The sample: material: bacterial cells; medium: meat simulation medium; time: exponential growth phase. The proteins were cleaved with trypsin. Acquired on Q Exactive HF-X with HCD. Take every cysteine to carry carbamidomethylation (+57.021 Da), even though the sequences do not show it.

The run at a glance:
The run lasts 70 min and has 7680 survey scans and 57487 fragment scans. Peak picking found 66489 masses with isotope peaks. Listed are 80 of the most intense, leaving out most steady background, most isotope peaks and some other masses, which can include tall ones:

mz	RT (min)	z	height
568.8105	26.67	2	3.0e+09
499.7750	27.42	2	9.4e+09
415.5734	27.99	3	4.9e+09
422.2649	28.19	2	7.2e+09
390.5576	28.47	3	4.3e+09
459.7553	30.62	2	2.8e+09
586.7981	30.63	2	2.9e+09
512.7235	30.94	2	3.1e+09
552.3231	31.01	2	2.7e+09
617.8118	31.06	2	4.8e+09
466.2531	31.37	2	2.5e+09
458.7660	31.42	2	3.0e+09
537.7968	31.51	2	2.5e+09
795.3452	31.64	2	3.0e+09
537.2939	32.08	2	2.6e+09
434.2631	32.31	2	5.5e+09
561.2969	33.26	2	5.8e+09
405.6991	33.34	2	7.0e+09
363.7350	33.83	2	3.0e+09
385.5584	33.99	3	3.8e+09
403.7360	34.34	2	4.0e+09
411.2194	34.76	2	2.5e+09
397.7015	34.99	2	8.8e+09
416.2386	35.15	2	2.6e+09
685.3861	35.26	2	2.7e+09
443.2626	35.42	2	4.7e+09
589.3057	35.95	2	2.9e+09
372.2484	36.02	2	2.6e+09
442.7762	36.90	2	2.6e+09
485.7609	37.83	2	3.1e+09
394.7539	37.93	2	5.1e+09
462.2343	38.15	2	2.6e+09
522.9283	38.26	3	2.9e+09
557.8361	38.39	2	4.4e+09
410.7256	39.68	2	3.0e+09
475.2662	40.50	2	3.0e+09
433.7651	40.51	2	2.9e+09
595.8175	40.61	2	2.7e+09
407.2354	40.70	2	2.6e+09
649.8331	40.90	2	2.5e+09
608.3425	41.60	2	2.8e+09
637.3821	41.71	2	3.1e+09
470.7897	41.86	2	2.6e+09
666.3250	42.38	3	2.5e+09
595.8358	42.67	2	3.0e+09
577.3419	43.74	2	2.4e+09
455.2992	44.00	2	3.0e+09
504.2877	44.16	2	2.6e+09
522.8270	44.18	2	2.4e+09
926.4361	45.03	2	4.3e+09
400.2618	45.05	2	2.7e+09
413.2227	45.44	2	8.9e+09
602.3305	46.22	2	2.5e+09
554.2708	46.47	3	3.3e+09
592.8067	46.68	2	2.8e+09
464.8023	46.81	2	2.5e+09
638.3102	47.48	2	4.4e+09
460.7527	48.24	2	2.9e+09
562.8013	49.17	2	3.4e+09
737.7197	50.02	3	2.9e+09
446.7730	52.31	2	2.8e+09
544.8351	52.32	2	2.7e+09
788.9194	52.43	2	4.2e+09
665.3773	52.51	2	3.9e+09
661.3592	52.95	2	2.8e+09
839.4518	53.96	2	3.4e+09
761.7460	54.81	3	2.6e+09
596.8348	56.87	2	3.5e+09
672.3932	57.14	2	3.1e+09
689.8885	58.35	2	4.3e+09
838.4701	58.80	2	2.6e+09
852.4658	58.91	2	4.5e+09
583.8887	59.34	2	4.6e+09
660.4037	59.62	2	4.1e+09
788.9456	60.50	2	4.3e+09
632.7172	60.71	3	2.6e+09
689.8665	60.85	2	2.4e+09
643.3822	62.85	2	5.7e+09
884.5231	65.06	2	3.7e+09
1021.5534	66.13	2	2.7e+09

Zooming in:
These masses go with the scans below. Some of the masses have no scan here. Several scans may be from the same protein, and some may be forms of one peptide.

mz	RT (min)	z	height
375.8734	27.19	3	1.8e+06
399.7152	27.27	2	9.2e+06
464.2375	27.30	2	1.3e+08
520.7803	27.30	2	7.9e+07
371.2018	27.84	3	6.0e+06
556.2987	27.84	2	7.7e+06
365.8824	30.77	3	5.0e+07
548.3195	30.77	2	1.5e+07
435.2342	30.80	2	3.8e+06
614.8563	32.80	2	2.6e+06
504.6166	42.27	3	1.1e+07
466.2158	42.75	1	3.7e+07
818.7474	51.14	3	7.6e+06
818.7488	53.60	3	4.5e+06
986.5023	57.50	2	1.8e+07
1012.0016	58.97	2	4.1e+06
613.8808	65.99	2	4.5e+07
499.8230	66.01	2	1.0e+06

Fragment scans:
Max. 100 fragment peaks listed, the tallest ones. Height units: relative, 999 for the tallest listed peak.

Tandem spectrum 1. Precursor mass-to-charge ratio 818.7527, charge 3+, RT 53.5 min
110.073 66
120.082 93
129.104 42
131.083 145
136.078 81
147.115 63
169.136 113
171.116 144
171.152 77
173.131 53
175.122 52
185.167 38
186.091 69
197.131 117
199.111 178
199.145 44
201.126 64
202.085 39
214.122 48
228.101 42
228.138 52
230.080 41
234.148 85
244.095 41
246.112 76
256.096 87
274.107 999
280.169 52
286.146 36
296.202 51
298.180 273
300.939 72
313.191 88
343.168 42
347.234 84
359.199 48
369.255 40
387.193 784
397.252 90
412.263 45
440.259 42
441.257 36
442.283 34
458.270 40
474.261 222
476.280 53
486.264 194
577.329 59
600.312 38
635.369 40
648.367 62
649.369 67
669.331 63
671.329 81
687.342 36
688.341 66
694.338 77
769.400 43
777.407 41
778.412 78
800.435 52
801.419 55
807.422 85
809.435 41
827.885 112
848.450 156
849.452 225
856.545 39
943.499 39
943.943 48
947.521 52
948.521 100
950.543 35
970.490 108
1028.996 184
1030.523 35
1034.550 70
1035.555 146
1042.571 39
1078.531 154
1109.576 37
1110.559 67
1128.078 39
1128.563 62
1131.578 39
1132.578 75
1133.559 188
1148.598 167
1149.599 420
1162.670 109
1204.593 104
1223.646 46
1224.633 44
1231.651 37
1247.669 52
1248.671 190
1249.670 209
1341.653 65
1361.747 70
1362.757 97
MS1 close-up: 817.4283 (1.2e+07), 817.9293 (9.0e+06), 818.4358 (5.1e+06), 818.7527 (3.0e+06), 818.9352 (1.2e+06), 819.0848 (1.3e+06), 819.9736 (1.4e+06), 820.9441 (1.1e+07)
Interpretation: TPVIGIDVWEHAYYLNYQNR with an M+3 precursor, 90%
Ion assignments:
175.12 y1
694.34 y5
807.42 y6
970.49 y7
1133.56 y8
1204.59 y9
1341.65 y10
671.33 y10^2
199.11 b2
298.18 b3
1247.67 b11
280.17 b3-18
171.12 a2
110.07 H immonium
136.08 Y immonium
1248.67 b11 13C
1249.67 b11 13C2

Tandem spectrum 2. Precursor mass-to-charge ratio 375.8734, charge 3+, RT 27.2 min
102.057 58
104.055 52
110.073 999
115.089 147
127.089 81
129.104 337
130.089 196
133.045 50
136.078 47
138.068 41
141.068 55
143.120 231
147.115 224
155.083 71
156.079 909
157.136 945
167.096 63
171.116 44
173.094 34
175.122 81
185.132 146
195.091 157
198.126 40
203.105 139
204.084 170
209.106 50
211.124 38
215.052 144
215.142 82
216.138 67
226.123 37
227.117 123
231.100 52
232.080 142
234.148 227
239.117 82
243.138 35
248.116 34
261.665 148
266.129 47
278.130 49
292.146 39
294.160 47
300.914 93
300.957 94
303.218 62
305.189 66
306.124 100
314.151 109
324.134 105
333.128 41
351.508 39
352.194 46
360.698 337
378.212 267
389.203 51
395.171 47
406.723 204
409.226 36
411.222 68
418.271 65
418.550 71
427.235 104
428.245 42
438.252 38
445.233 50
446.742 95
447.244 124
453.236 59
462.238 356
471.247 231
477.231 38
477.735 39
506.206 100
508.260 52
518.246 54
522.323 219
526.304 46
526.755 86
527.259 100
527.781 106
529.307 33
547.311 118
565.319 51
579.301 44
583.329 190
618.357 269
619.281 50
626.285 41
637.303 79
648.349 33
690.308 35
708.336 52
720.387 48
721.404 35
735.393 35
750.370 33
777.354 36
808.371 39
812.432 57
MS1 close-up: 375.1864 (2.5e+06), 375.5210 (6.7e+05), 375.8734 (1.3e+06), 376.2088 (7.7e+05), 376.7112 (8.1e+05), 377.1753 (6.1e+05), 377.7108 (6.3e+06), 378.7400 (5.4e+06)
Interpretation: no confident match

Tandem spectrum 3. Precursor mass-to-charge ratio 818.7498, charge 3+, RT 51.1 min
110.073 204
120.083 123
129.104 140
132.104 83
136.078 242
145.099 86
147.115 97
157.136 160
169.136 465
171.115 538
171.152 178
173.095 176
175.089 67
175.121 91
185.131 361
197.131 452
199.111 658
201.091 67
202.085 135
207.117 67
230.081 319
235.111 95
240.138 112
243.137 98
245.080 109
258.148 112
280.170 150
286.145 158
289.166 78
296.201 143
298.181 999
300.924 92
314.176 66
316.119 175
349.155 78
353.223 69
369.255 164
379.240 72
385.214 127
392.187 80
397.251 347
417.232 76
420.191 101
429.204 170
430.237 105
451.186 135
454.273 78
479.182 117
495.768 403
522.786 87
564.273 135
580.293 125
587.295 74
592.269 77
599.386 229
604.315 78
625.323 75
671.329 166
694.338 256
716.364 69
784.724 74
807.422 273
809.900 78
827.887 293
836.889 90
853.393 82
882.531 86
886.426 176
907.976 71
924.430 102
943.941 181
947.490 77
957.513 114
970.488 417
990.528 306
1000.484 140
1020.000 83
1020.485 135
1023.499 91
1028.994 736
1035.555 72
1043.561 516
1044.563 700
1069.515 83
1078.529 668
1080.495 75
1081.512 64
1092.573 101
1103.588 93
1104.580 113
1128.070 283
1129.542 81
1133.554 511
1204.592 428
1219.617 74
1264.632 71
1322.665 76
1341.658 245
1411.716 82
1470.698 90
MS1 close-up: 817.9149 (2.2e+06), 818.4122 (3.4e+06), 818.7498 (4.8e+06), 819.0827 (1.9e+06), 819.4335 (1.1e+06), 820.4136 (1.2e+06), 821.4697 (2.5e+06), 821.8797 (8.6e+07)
Interpretation: TPVIGIDVWEHAYYLNYQNR with an M+3 precursor, 90%
Ion assignments:
175.12 y1
289.17 y2
580.29 y4
694.34 y5
807.42 y6
970.49 y7
1133.55 y8
1204.59 y9
1341.66 y10
671.33 y10^2
1470.70 y11
199.11 b2
298.18 b3
280.17 b3-18
171.12 a2
286.15 internal GID
385.21 internal GIDV
110.07 H immonium
136.08 Y immonium

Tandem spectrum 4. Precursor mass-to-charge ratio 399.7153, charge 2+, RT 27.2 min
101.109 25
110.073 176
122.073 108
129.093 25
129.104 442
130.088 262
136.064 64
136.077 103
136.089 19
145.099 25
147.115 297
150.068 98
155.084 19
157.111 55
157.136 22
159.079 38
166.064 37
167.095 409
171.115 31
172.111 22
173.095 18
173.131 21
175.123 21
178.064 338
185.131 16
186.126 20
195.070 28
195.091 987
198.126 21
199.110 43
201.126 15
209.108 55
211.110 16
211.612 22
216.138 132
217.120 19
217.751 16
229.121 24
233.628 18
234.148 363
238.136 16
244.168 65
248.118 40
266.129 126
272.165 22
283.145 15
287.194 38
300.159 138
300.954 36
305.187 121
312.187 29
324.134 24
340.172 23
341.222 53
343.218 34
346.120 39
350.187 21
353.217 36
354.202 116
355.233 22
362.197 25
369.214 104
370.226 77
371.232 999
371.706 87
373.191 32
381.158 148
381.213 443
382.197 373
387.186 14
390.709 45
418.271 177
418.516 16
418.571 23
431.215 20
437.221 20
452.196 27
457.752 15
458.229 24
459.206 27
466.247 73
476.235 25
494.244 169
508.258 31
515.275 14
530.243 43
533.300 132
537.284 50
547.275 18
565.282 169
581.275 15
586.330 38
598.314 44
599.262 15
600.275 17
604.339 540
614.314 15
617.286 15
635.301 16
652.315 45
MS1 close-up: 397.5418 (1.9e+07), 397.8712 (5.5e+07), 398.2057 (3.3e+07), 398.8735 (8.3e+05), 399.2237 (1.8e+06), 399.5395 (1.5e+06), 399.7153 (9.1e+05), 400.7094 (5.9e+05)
Interpretation: GHADLASK, 99%
Ion assignments:
147.12 y1
234.15 y2
305.19 y3
418.27 y4
533.30 y5
604.34 y6
195.09 b2
266.13 b3
381.16 b4
494.24 b5
565.28 b6
283.15 b6^2
652.32 b7
129.10 y1-18
130.09 y1-17
216.14 y2-18
217.12 y2-17
201.13 y4-17^2
586.33 y6-18
362.20 y7-18^2
248.12 b3-18
476.24 b5-18
547.28 b6-18
167.10 a2
238.14 a3
466.25 a5
537.28 a6
390.71 precursor-18^2
157.14 internal LA-28
159.08 internal AS
185.13 internal LA
209.11 internal HA
229.12 internal DL
272.17 internal LAS
300.16 internal ADL
324.13 internal HAD
437.22 internal HADL
101.11 K immonium
110.07 H immonium

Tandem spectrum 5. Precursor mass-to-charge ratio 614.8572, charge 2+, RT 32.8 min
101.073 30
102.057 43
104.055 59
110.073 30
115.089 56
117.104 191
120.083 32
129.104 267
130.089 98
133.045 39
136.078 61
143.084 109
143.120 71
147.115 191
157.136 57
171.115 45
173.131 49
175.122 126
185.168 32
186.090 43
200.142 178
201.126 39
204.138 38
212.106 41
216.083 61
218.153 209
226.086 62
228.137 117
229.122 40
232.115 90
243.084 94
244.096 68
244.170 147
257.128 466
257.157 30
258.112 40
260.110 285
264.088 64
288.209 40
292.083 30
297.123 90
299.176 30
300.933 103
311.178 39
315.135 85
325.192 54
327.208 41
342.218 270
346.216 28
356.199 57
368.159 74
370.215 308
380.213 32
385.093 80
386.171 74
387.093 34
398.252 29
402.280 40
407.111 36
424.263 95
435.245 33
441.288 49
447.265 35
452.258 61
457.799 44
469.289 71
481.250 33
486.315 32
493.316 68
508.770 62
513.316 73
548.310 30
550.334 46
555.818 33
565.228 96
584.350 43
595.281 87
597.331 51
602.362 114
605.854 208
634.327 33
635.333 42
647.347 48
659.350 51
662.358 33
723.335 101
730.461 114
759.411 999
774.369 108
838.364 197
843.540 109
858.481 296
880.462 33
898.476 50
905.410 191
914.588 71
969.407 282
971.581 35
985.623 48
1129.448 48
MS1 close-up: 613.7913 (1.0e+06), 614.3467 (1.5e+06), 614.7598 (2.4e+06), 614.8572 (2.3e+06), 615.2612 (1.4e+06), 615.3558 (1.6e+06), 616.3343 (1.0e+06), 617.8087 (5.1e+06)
Interpretation: ENAALKAEAIAK, 99%
Ion assignments:
147.12 y1
218.15 y2
402.28 y4
602.36 y6
730.46 y7
843.54 y8
914.59 y9
457.80 y9^2
985.62 y10
493.32 y10^2
550.33 y11^2
244.10 b2
315.14 b3
386.17 b4
898.48 b9
129.10 y1-18
130.09 y1-17
200.14 y2-18
201.13 y2-17
513.32 y5-18
584.35 y6-18
226.09 b2-18
297.12 b3-18
368.16 b4-18
481.25 b5-18
880.46 b9-18
102.06 a1
605.85 precursor-18^2

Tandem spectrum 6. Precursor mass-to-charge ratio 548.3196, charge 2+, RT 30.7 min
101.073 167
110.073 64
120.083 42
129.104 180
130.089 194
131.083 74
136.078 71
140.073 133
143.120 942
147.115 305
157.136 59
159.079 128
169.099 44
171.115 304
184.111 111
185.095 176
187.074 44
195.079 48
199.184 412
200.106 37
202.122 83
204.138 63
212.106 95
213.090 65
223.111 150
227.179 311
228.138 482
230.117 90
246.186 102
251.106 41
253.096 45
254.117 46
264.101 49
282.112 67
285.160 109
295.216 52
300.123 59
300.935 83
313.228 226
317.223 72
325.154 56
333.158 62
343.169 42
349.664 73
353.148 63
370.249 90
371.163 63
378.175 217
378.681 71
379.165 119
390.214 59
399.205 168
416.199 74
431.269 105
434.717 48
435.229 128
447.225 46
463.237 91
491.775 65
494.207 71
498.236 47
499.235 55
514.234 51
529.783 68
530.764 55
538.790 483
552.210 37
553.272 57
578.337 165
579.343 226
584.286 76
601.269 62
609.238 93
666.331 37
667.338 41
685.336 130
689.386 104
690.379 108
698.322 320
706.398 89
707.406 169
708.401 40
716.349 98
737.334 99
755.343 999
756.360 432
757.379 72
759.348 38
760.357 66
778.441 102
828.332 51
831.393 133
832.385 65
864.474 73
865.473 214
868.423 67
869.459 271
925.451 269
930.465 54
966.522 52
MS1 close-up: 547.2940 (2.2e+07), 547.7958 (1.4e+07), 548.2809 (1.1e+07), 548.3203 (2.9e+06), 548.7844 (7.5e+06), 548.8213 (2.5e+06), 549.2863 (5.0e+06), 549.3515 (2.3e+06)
Interpretation: LLIATHNEGK, 99%
Ion assignments:
147.12 y1
204.14 y2
447.23 y4
584.29 y5
685.34 y6
343.17 y6^2
756.36 y7
378.68 y7^2
869.46 y8
435.23 y8^2
491.78 y9^2
227.18 b2
129.10 y1-18
130.09 y1-17
199.18 a2
110.07 H immonium
Probably mixed in: GLGIGPSDHDK/2 at m/z 548.28, with b2 171.12, b3 228.14, y3 399.21, y4 514.23, y5 601.27, y6 698.32, y7 755.34, y8 868.42, y9 925.45

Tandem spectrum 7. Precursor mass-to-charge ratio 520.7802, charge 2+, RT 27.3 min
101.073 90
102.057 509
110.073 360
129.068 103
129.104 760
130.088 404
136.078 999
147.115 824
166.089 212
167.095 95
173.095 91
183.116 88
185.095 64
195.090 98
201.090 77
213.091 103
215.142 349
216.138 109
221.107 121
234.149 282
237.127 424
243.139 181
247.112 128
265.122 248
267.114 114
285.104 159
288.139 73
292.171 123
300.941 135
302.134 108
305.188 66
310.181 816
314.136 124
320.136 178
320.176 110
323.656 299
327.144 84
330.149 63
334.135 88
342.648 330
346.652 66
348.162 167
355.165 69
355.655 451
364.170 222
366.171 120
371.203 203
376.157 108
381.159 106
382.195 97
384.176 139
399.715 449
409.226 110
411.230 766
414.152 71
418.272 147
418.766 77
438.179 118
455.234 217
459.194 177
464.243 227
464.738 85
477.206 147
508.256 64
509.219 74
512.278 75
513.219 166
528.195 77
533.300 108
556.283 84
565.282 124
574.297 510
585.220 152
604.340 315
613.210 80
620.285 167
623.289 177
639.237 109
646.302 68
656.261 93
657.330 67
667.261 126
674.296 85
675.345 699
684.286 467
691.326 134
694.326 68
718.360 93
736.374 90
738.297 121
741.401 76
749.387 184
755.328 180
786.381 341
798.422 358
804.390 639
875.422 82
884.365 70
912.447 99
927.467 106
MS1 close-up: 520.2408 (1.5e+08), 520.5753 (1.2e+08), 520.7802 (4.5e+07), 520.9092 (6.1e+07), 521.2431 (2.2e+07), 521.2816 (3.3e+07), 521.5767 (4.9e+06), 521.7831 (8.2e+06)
Relative to scan 4, the neutral mass is about 242.13 Da heavier. The two peak together, so the shorter may have broken off the longer in the ion source. Recurring here: scan 4's y1, y2, y3, y4, y5 and y6. Moved by the same mass: scan 4's b3 to 508.26 (b5 here), b4 to 623.29 (b6 here), b5 to 736.37 (b7 here).
Interpretation: LEGHADLASK, 99%
Ion assignments:
147.12 y1
234.15 y2
305.19 y3
418.27 y4
533.30 y5
604.34 y6
741.40 y7
371.20 y7^2
798.42 y8
399.72 y8^2
927.47 y9
464.24 y9^2
243.14 b2
508.26 b5
623.29 b6
736.37 b7
129.10 y1-18
130.09 y1-17
216.14 y2-18
455.23 y9-18^2
718.36 b7-18
215.14 a2
381.16 internal GHAD
102.06 E immonium
110.07 H immonium

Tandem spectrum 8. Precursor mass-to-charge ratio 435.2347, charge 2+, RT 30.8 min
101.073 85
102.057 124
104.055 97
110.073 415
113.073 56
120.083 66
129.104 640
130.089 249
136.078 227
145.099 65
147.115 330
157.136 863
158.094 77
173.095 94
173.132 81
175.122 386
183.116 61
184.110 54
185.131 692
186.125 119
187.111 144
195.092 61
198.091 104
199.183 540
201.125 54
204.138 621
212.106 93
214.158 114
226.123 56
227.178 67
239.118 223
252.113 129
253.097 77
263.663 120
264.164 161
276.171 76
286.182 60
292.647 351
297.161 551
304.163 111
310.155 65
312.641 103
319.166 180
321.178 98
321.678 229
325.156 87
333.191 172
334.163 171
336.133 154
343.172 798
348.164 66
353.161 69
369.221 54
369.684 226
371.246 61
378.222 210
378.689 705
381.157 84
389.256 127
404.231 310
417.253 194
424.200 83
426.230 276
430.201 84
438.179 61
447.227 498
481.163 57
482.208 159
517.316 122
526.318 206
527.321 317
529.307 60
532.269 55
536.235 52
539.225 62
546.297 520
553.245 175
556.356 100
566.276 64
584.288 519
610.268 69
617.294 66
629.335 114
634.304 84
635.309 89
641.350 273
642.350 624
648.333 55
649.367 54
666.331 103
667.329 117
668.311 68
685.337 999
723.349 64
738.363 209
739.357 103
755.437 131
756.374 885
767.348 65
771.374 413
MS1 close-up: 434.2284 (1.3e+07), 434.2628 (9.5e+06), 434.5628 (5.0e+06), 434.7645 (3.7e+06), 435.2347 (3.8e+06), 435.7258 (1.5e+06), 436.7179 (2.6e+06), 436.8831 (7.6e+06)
Against scan 6, this peptide measures about 226.17 Da lighter. The two peak together, so the shorter may have broken off the longer in the ion source. The peaks in common include scan 6's y1, y2, y4, y5, y6, y6^2, y7 and y7^2.
Interpretation: IATHNEGK, 99%
Ion assignments:
147.12 y1
204.14 y2
447.23 y4
584.29 y5
292.65 y5^2
685.34 y6
343.17 y6^2
756.37 y7
378.69 y7^2
185.13 b2
286.18 b3
666.33 b6
723.35 b7
129.10 y1-18
130.09 y1-17
186.13 y2-18
187.11 y2-17
430.20 y4-17
566.28 y5-18
667.33 y6-18
668.31 y6-17
334.16 y6-18^2
738.36 y7-18
369.68 y7-18^2
325.16 b6-17^2
157.14 a2
426.23 precursor-18^2
145.10 internal AT-28
173.10 internal AT
239.12 internal TH
252.11 internal HN
310.16 internal ATH
353.16 internal THN
381.16 internal HNE
424.20 internal ATHN
438.18 internal HNEG
482.21 internal THNE
102.06 E immonium
110.07 H immonium

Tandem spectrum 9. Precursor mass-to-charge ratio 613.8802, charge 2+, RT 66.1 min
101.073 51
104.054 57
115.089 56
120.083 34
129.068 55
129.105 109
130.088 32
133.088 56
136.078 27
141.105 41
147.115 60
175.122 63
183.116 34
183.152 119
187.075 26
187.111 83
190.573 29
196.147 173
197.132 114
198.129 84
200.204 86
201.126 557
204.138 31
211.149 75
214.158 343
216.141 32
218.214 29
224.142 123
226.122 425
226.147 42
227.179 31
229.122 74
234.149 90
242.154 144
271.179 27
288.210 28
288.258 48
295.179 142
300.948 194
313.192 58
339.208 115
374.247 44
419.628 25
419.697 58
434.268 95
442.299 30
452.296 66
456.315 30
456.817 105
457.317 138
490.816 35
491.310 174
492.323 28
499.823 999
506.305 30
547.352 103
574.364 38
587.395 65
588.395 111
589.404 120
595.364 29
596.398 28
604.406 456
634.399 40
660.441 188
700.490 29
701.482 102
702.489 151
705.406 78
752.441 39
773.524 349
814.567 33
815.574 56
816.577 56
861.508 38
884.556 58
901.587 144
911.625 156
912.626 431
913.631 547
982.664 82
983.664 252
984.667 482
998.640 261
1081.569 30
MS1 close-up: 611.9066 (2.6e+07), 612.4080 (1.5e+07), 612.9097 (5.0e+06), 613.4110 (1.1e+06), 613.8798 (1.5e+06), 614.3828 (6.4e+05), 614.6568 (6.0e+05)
Interpretation: DLPQLLLSLSK, 99%
Ion assignments:
147.12 y1
234.15 y2
434.27 y4
547.35 y5
660.44 y6
773.52 y7
901.59 y8
998.64 y9
499.82 y9^2
229.12 b2
129.11 y1-18
130.09 y1-17
216.14 y2-18
884.56 y8-17
490.82 y9-18^2
491.31 y9-17^2
201.13 a2
339.21 internal LPQ
452.30 internal LPQL
101.07 Q immonium

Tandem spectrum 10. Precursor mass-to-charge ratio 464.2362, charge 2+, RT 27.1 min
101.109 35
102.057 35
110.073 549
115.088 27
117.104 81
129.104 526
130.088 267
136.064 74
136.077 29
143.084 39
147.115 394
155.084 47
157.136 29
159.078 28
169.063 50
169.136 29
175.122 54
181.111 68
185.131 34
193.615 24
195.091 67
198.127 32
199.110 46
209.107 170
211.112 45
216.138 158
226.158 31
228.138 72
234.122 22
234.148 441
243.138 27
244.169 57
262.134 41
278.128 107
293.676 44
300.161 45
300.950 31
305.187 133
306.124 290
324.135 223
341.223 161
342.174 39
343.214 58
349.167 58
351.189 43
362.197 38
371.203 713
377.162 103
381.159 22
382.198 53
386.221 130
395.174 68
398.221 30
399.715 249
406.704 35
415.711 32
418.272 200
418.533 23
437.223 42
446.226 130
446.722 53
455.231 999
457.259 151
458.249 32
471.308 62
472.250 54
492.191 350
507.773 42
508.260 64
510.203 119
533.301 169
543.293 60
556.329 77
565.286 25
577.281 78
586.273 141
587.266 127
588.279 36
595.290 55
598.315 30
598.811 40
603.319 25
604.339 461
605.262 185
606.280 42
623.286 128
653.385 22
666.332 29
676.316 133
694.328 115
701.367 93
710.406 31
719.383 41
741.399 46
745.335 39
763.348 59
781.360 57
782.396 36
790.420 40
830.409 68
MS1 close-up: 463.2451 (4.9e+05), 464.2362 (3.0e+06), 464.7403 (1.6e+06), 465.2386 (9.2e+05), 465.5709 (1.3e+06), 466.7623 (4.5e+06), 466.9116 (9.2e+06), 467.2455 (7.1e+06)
Against scan 7, this peptide measures about 113.09 Da lighter. The two peak together, so the shorter may have broken off the longer in the ion source. Shared peaks include scan 7's y2, y3, y4, y5, y6, y7, y7^2 and y8^2. Shifted by that mass: that scan's b5 to 395.17 (b4 here), b6 to 510.20 (b5 here), b7 to 623.29 (b6 here).
Interpretation: EGHADLASK, 99%
Ion assignments:
147.12 y1
234.15 y2
305.19 y3
418.27 y4
533.30 y5
604.34 y6
741.40 y7
371.20 y7^2
399.72 y8^2
324.14 b3
395.17 b4
510.20 b5
623.29 b6
694.33 b7
781.36 b8
129.10 y1-18
130.09 y1-17
216.14 y2-18
362.20 y7-18^2
169.06 b2-18
306.12 b3-18
377.16 b4-18
492.19 b5-18
676.32 b7-18
763.35 b8-18
102.06 a1
159.08 a2
595.29 a6
666.33 a7
455.23 precursor-18^2
157.14 internal LA-28
181.11 internal HA-28
185.13 internal LA
195.09 internal GH
209.11 internal HA
300.16 internal ADL
381.16 internal GHAD
437.22 internal HADL
101.11 K immonium
110.07 H immonium

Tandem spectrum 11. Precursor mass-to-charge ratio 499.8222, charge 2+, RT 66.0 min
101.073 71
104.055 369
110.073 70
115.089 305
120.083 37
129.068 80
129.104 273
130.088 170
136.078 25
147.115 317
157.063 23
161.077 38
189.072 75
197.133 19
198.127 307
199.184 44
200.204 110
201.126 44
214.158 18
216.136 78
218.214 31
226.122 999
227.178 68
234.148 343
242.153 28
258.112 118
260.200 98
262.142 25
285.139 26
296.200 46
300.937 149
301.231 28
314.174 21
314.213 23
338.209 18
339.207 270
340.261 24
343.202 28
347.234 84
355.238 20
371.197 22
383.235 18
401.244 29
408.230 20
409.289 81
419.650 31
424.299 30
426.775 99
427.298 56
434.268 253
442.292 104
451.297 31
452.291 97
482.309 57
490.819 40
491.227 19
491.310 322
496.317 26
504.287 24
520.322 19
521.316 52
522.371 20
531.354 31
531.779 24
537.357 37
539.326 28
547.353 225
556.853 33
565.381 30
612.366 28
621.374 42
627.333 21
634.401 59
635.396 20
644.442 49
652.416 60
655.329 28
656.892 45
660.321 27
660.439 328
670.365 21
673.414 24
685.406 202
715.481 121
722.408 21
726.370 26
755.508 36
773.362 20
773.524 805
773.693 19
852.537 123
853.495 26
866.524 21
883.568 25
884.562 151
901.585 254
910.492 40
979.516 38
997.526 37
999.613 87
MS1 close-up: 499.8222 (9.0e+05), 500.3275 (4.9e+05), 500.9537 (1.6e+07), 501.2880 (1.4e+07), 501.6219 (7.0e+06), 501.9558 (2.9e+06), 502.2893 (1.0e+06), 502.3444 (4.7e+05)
Compared with scan 9, this peptide measures about 228.12 Da lighter. The two peak together, so the shorter may have broken off the longer in the ion source. The peaks in common include that scan's y1, y2, y4, y5, y6, y7 and y8.
Interpretation: PQLLLSLSK, 99%
Ion assignments:
147.12 y1
234.15 y2
347.23 y3
434.27 y4
547.35 y5
660.44 y6
773.52 y7
901.59 y8
451.30 y8^2
226.12 b2
339.21 b3
452.29 b4
565.38 b5
652.42 b6
852.54 b8
129.10 y1-18
130.09 y1-17
216.14 y2-18
755.51 y7-18
883.57 y8-18
884.56 y8-17
442.29 y8-18^2
634.40 b6-18
198.13 a2
424.30 a4
490.82 precursor-18^2
491.31 precursor-17^2
199.18 internal LL-28
201.13 internal LS
214.16 internal QL-28
227.18 internal LL
242.15 internal QL
296.20 internal LLS-18
314.21 internal LLS
355.24 internal QLL
401.24 internal LSLS
427.30 internal LLLS
101.07 Q immonium

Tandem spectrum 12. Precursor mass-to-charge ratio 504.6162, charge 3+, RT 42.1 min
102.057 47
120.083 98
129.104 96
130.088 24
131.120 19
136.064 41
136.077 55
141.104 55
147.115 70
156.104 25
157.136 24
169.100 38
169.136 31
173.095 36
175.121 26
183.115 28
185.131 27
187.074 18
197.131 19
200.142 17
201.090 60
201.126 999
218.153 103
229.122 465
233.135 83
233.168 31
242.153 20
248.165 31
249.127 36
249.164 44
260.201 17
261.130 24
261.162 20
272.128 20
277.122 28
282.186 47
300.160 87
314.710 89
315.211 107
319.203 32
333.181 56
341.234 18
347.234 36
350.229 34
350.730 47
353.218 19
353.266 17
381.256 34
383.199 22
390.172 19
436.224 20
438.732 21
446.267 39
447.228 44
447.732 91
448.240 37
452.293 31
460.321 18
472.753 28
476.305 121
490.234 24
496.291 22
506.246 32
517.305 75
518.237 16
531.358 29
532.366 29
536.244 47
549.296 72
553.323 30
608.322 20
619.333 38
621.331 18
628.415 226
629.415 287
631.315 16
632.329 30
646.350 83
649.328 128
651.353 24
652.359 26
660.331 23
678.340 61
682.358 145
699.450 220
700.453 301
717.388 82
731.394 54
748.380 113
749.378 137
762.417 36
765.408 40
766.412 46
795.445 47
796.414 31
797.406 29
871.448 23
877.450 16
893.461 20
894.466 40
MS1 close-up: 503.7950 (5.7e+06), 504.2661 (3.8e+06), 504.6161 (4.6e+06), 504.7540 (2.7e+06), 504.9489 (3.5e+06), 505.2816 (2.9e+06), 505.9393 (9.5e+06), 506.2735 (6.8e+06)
Interpretation: GGGKPVGELAEAIDAK, 99%
Ion assignments:
147.12 y1
218.15 y2
333.18 y3
446.27 y4
517.31 y5
646.35 y6
717.39 y7
496.29 b6
553.32 b7
682.36 b8
795.45 b9
129.10 y1-18
130.09 y1-17
200.14 y2-18
201.13 y2-17
272.13 internal AEA
300.16 internal GEL
383.20 internal PVGE
102.06 E immonium

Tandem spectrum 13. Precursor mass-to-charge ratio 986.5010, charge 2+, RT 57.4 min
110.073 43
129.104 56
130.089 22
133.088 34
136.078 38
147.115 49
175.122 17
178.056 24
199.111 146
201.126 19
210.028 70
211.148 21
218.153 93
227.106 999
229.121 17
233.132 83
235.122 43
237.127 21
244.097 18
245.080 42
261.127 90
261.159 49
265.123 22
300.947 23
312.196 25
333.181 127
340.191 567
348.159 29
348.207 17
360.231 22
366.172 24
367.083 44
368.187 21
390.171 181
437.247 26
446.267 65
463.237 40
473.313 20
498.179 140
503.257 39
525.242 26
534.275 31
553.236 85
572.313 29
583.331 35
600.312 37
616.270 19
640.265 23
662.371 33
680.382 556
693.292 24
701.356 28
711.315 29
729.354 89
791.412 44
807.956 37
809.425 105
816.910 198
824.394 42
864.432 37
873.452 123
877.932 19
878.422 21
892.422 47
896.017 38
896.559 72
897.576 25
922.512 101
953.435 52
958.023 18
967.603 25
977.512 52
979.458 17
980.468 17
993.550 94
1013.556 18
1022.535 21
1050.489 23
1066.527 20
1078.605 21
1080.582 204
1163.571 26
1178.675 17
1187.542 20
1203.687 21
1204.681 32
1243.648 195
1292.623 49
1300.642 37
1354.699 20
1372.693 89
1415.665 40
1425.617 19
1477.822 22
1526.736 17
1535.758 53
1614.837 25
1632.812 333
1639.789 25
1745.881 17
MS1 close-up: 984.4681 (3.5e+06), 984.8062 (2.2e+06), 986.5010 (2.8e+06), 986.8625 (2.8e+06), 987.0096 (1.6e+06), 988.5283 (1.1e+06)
Interpretation: PELPYEYSALEPHIDAK, 99%
Ion assignments:
147.12 y1
218.15 y2
333.18 y3
446.27 y4
583.33 y5
680.38 y6
809.43 y7
922.51 y8
993.55 y9
1080.58 y10
1243.65 y11
1372.69 y12
1535.76 y13
1632.81 y14
816.91 y14^2
873.45 y15^2
227.11 b2
340.19 b3
437.25 b4
600.31 b5
729.35 b6
892.42 b7
979.46 b8
1050.49 b9
1163.57 b10
1292.62 b11
1526.74 b13
877.93 b15^2
129.10 y1-18
130.09 y1-17
201.13 y2-17
662.37 y6-18
791.41 y7-18
199.11 a2
312.20 a3
572.31 a5
701.36 a6
864.43 a7
211.15 internal LP
229.12 internal ID
233.13 internal PY-28
235.12 internal PH
261.13 internal PY
348.21 internal PHI
390.17 internal PYE
463.24 internal PHID
503.26 internal ELPY
534.28 internal PHIDA
553.24 internal PYEY
110.07 H immonium
136.08 Y immonium
980.47 b8 13C

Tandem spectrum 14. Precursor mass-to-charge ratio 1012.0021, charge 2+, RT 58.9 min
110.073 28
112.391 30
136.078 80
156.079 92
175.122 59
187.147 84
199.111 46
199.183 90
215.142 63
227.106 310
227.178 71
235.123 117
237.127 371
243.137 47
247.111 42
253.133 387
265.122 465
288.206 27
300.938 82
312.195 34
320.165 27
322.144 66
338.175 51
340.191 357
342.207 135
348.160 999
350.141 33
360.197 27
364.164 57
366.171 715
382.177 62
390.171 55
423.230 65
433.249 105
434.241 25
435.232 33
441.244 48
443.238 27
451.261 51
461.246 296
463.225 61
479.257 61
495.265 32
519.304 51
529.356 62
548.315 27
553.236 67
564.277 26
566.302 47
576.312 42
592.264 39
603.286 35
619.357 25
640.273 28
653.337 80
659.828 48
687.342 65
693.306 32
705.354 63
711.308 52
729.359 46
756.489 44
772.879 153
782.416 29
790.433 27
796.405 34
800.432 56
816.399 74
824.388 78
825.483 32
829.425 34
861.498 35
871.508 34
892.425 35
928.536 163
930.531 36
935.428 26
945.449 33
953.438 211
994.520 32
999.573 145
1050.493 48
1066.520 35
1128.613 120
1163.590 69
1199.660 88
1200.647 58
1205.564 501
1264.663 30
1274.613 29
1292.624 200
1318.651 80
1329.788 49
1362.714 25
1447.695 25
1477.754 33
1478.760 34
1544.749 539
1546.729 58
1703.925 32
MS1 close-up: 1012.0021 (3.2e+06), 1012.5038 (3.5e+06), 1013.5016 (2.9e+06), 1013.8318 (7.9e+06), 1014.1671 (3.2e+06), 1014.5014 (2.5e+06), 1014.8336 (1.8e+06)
Interpretation: TYTLPELPYEYSALEPH, 99%
Ion assignments:
156.08 y1
253.13 y2
382.18 y3
495.27 y4
566.30 y5
653.34 y6
816.40 y7
945.45 y8
1205.56 y10
603.29 y10^2
1318.65 y11
659.83 y11^2
1447.70 y12
1544.75 y13
772.88 y13^2
829.43 y14^2
265.12 b2
366.17 b3
479.26 b4
576.31 b5
705.35 b6
235.12 y2-18
364.16 y3-18
247.11 b2-18
348.16 b3-18
461.25 b4-18
687.34 b6-18
800.43 b7-18
237.13 a2
338.18 a3
451.26 a4
548.32 a5
187.15 internal TL-28
199.11 internal PE-28
215.14 internal TL
227.11 internal PE
243.14 internal EL
312.20 internal TLP
322.14 internal YSA
340.19 internal LPE
390.17 internal PYE
435.23 internal YSAL
441.24 internal TLPE
553.24 internal PYEY
640.27 internal PYEYS
711.31 internal PYEYSA
729.36 internal PELPYE
110.07 H immonium
136.08 Y immonium

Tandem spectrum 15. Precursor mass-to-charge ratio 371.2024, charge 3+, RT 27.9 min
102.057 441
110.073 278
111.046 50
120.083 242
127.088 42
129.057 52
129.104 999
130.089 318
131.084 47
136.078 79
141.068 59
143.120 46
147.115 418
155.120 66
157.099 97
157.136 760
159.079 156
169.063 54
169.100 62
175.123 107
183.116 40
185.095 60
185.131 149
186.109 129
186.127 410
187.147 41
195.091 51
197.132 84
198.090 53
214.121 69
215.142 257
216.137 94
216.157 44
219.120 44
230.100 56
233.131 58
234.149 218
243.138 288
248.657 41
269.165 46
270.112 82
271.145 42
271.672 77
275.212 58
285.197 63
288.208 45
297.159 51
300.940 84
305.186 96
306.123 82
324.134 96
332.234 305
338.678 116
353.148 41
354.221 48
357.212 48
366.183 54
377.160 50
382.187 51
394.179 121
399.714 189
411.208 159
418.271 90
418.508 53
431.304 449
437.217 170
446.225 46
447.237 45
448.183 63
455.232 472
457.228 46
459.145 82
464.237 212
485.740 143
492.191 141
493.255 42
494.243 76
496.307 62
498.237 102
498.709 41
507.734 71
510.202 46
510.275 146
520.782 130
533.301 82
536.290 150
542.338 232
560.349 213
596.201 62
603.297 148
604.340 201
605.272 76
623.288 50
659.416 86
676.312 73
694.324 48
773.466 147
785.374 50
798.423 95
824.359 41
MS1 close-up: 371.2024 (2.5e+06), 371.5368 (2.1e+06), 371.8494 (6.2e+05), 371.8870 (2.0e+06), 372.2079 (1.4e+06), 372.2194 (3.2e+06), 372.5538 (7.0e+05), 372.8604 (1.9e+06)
Compared with scan 7, this peptide measures about 71.04 Da heavier. The peaks in common include that scan's y2, y3, y4, y5, y6, y8, y8^2 and y9^2. Shifted by that mass: that scan's b6 to 694.32 (b7 here).
Interpretation: ALEGHADLASK, 99%
Ion assignments:
147.12 y1
234.15 y2
305.19 y3
418.27 y4
533.30 y5
604.34 y6
798.42 y8
399.71 y8^2
464.24 y9^2
520.78 y10^2
185.13 b2
694.32 b7
129.10 y1-18
130.09 y1-17
216.14 y2-18
455.23 y9-18^2
676.31 b7-18
157.14 a2
306.12 internal EGH-18
324.13 internal EGH
102.06 E immonium
110.07 H immonium

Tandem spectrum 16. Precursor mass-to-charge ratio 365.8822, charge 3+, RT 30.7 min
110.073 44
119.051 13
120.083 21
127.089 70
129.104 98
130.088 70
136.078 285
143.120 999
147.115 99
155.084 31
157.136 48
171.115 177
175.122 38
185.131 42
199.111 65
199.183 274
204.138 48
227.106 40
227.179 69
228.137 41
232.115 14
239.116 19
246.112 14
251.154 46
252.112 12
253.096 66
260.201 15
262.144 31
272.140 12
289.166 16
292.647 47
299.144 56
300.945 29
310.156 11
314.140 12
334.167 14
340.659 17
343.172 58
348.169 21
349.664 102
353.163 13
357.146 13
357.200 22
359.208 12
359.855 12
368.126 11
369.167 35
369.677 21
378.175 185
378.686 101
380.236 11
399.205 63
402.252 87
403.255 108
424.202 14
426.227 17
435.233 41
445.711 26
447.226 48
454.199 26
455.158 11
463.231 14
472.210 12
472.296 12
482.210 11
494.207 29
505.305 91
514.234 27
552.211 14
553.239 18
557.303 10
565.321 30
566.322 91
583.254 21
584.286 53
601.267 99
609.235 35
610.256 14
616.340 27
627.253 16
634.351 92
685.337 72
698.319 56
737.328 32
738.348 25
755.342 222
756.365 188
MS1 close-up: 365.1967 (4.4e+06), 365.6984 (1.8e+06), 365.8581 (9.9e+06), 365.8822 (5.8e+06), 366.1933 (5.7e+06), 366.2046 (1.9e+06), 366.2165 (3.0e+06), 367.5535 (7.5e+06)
Same neutral mass as scan 6, at another charge and at about the same time. Shared peaks include scan 6's b2, y1, y2, y4, y5, y6, y6^2 and y8^2.
Interpretation: LLIATHNEGK, 99%
Ion assignments:
147.12 y1
204.14 y2
447.23 y4
584.29 y5
292.65 y5^2
685.34 y6
343.17 y6^2
435.23 y8^2
227.18 b2
129.10 y1-18
130.09 y1-17
334.17 y6-18^2
426.23 y8-18^2
199.18 a2
310.16 internal ATH
353.16 internal THN
424.20 internal ATHN
482.21 internal THNE
110.07 H immonium
Probably mixed in: GLGIGPSDHDK/3 at m/z 365.86, with b2 171.12, b3 228.14, y2 262.14, y3 399.21, y4 514.23, y5 601.27, y6 698.32, y7 755.34

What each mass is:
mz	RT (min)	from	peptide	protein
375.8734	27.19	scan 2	unknown	-
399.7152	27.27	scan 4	GHADLASK	Superoxide dismutase (A0A291KH79)
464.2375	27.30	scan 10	EGHADLASK	Superoxide dismutase (A0A291KH79)
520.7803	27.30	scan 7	LEGHADLASK	Superoxide dismutase (A0A291KH79)
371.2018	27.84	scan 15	ALEGHADLASK	Superoxide dismutase (A0A291KH79)
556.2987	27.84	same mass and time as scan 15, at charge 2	ALEGHADLASK	Superoxide dismutase (A0A291KH79)
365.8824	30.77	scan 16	LLIATHNEGK	rdgB
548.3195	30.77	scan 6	LLIATHNEGK	rdgB
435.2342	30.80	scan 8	IATHNEGK	rdgB
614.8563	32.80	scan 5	ENAALKAEAIAK	rdgB
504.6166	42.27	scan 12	GGGKPVGELAEAIDAK	Superoxide dismutase (A0A291KH79)
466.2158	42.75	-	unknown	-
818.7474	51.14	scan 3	TPVIGIDVWEHAYYLNYQNR with an M+3 precursor	a variant or close relative of Superoxide dismutase (A0A291KH79)
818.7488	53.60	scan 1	TPVIGIDVWEHAYYLNYQNR with an M+3 precursor	a variant or close relative of Superoxide dismutase (A0A291KH79)
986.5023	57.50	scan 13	PELPYEYSALEPHIDAK	Superoxide dismutase (A0A291KH79)
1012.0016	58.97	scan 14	TYTLPELPYEYSALEPH	Superoxide dismutase (A0A291KH79)
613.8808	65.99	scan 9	DLPQLLLSLSK	rdgB
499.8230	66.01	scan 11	PQLLLSLSK	rdgB

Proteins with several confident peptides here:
- Scans 1, 3, 4, 7, 10, 12, 13, 14 and 15: 8 peptides of Superoxide dismutase (CNY62_09125, A0A291KH79) or of its close relatives.
- Scans 5, 6, 8, 9, 11 and 16: 5 peptides of dITP/XTP pyrophosphatase (rdgB, A0A1D2L735). These scans cover residues 4-13, 49-60 and 192-202 of its 202 residues.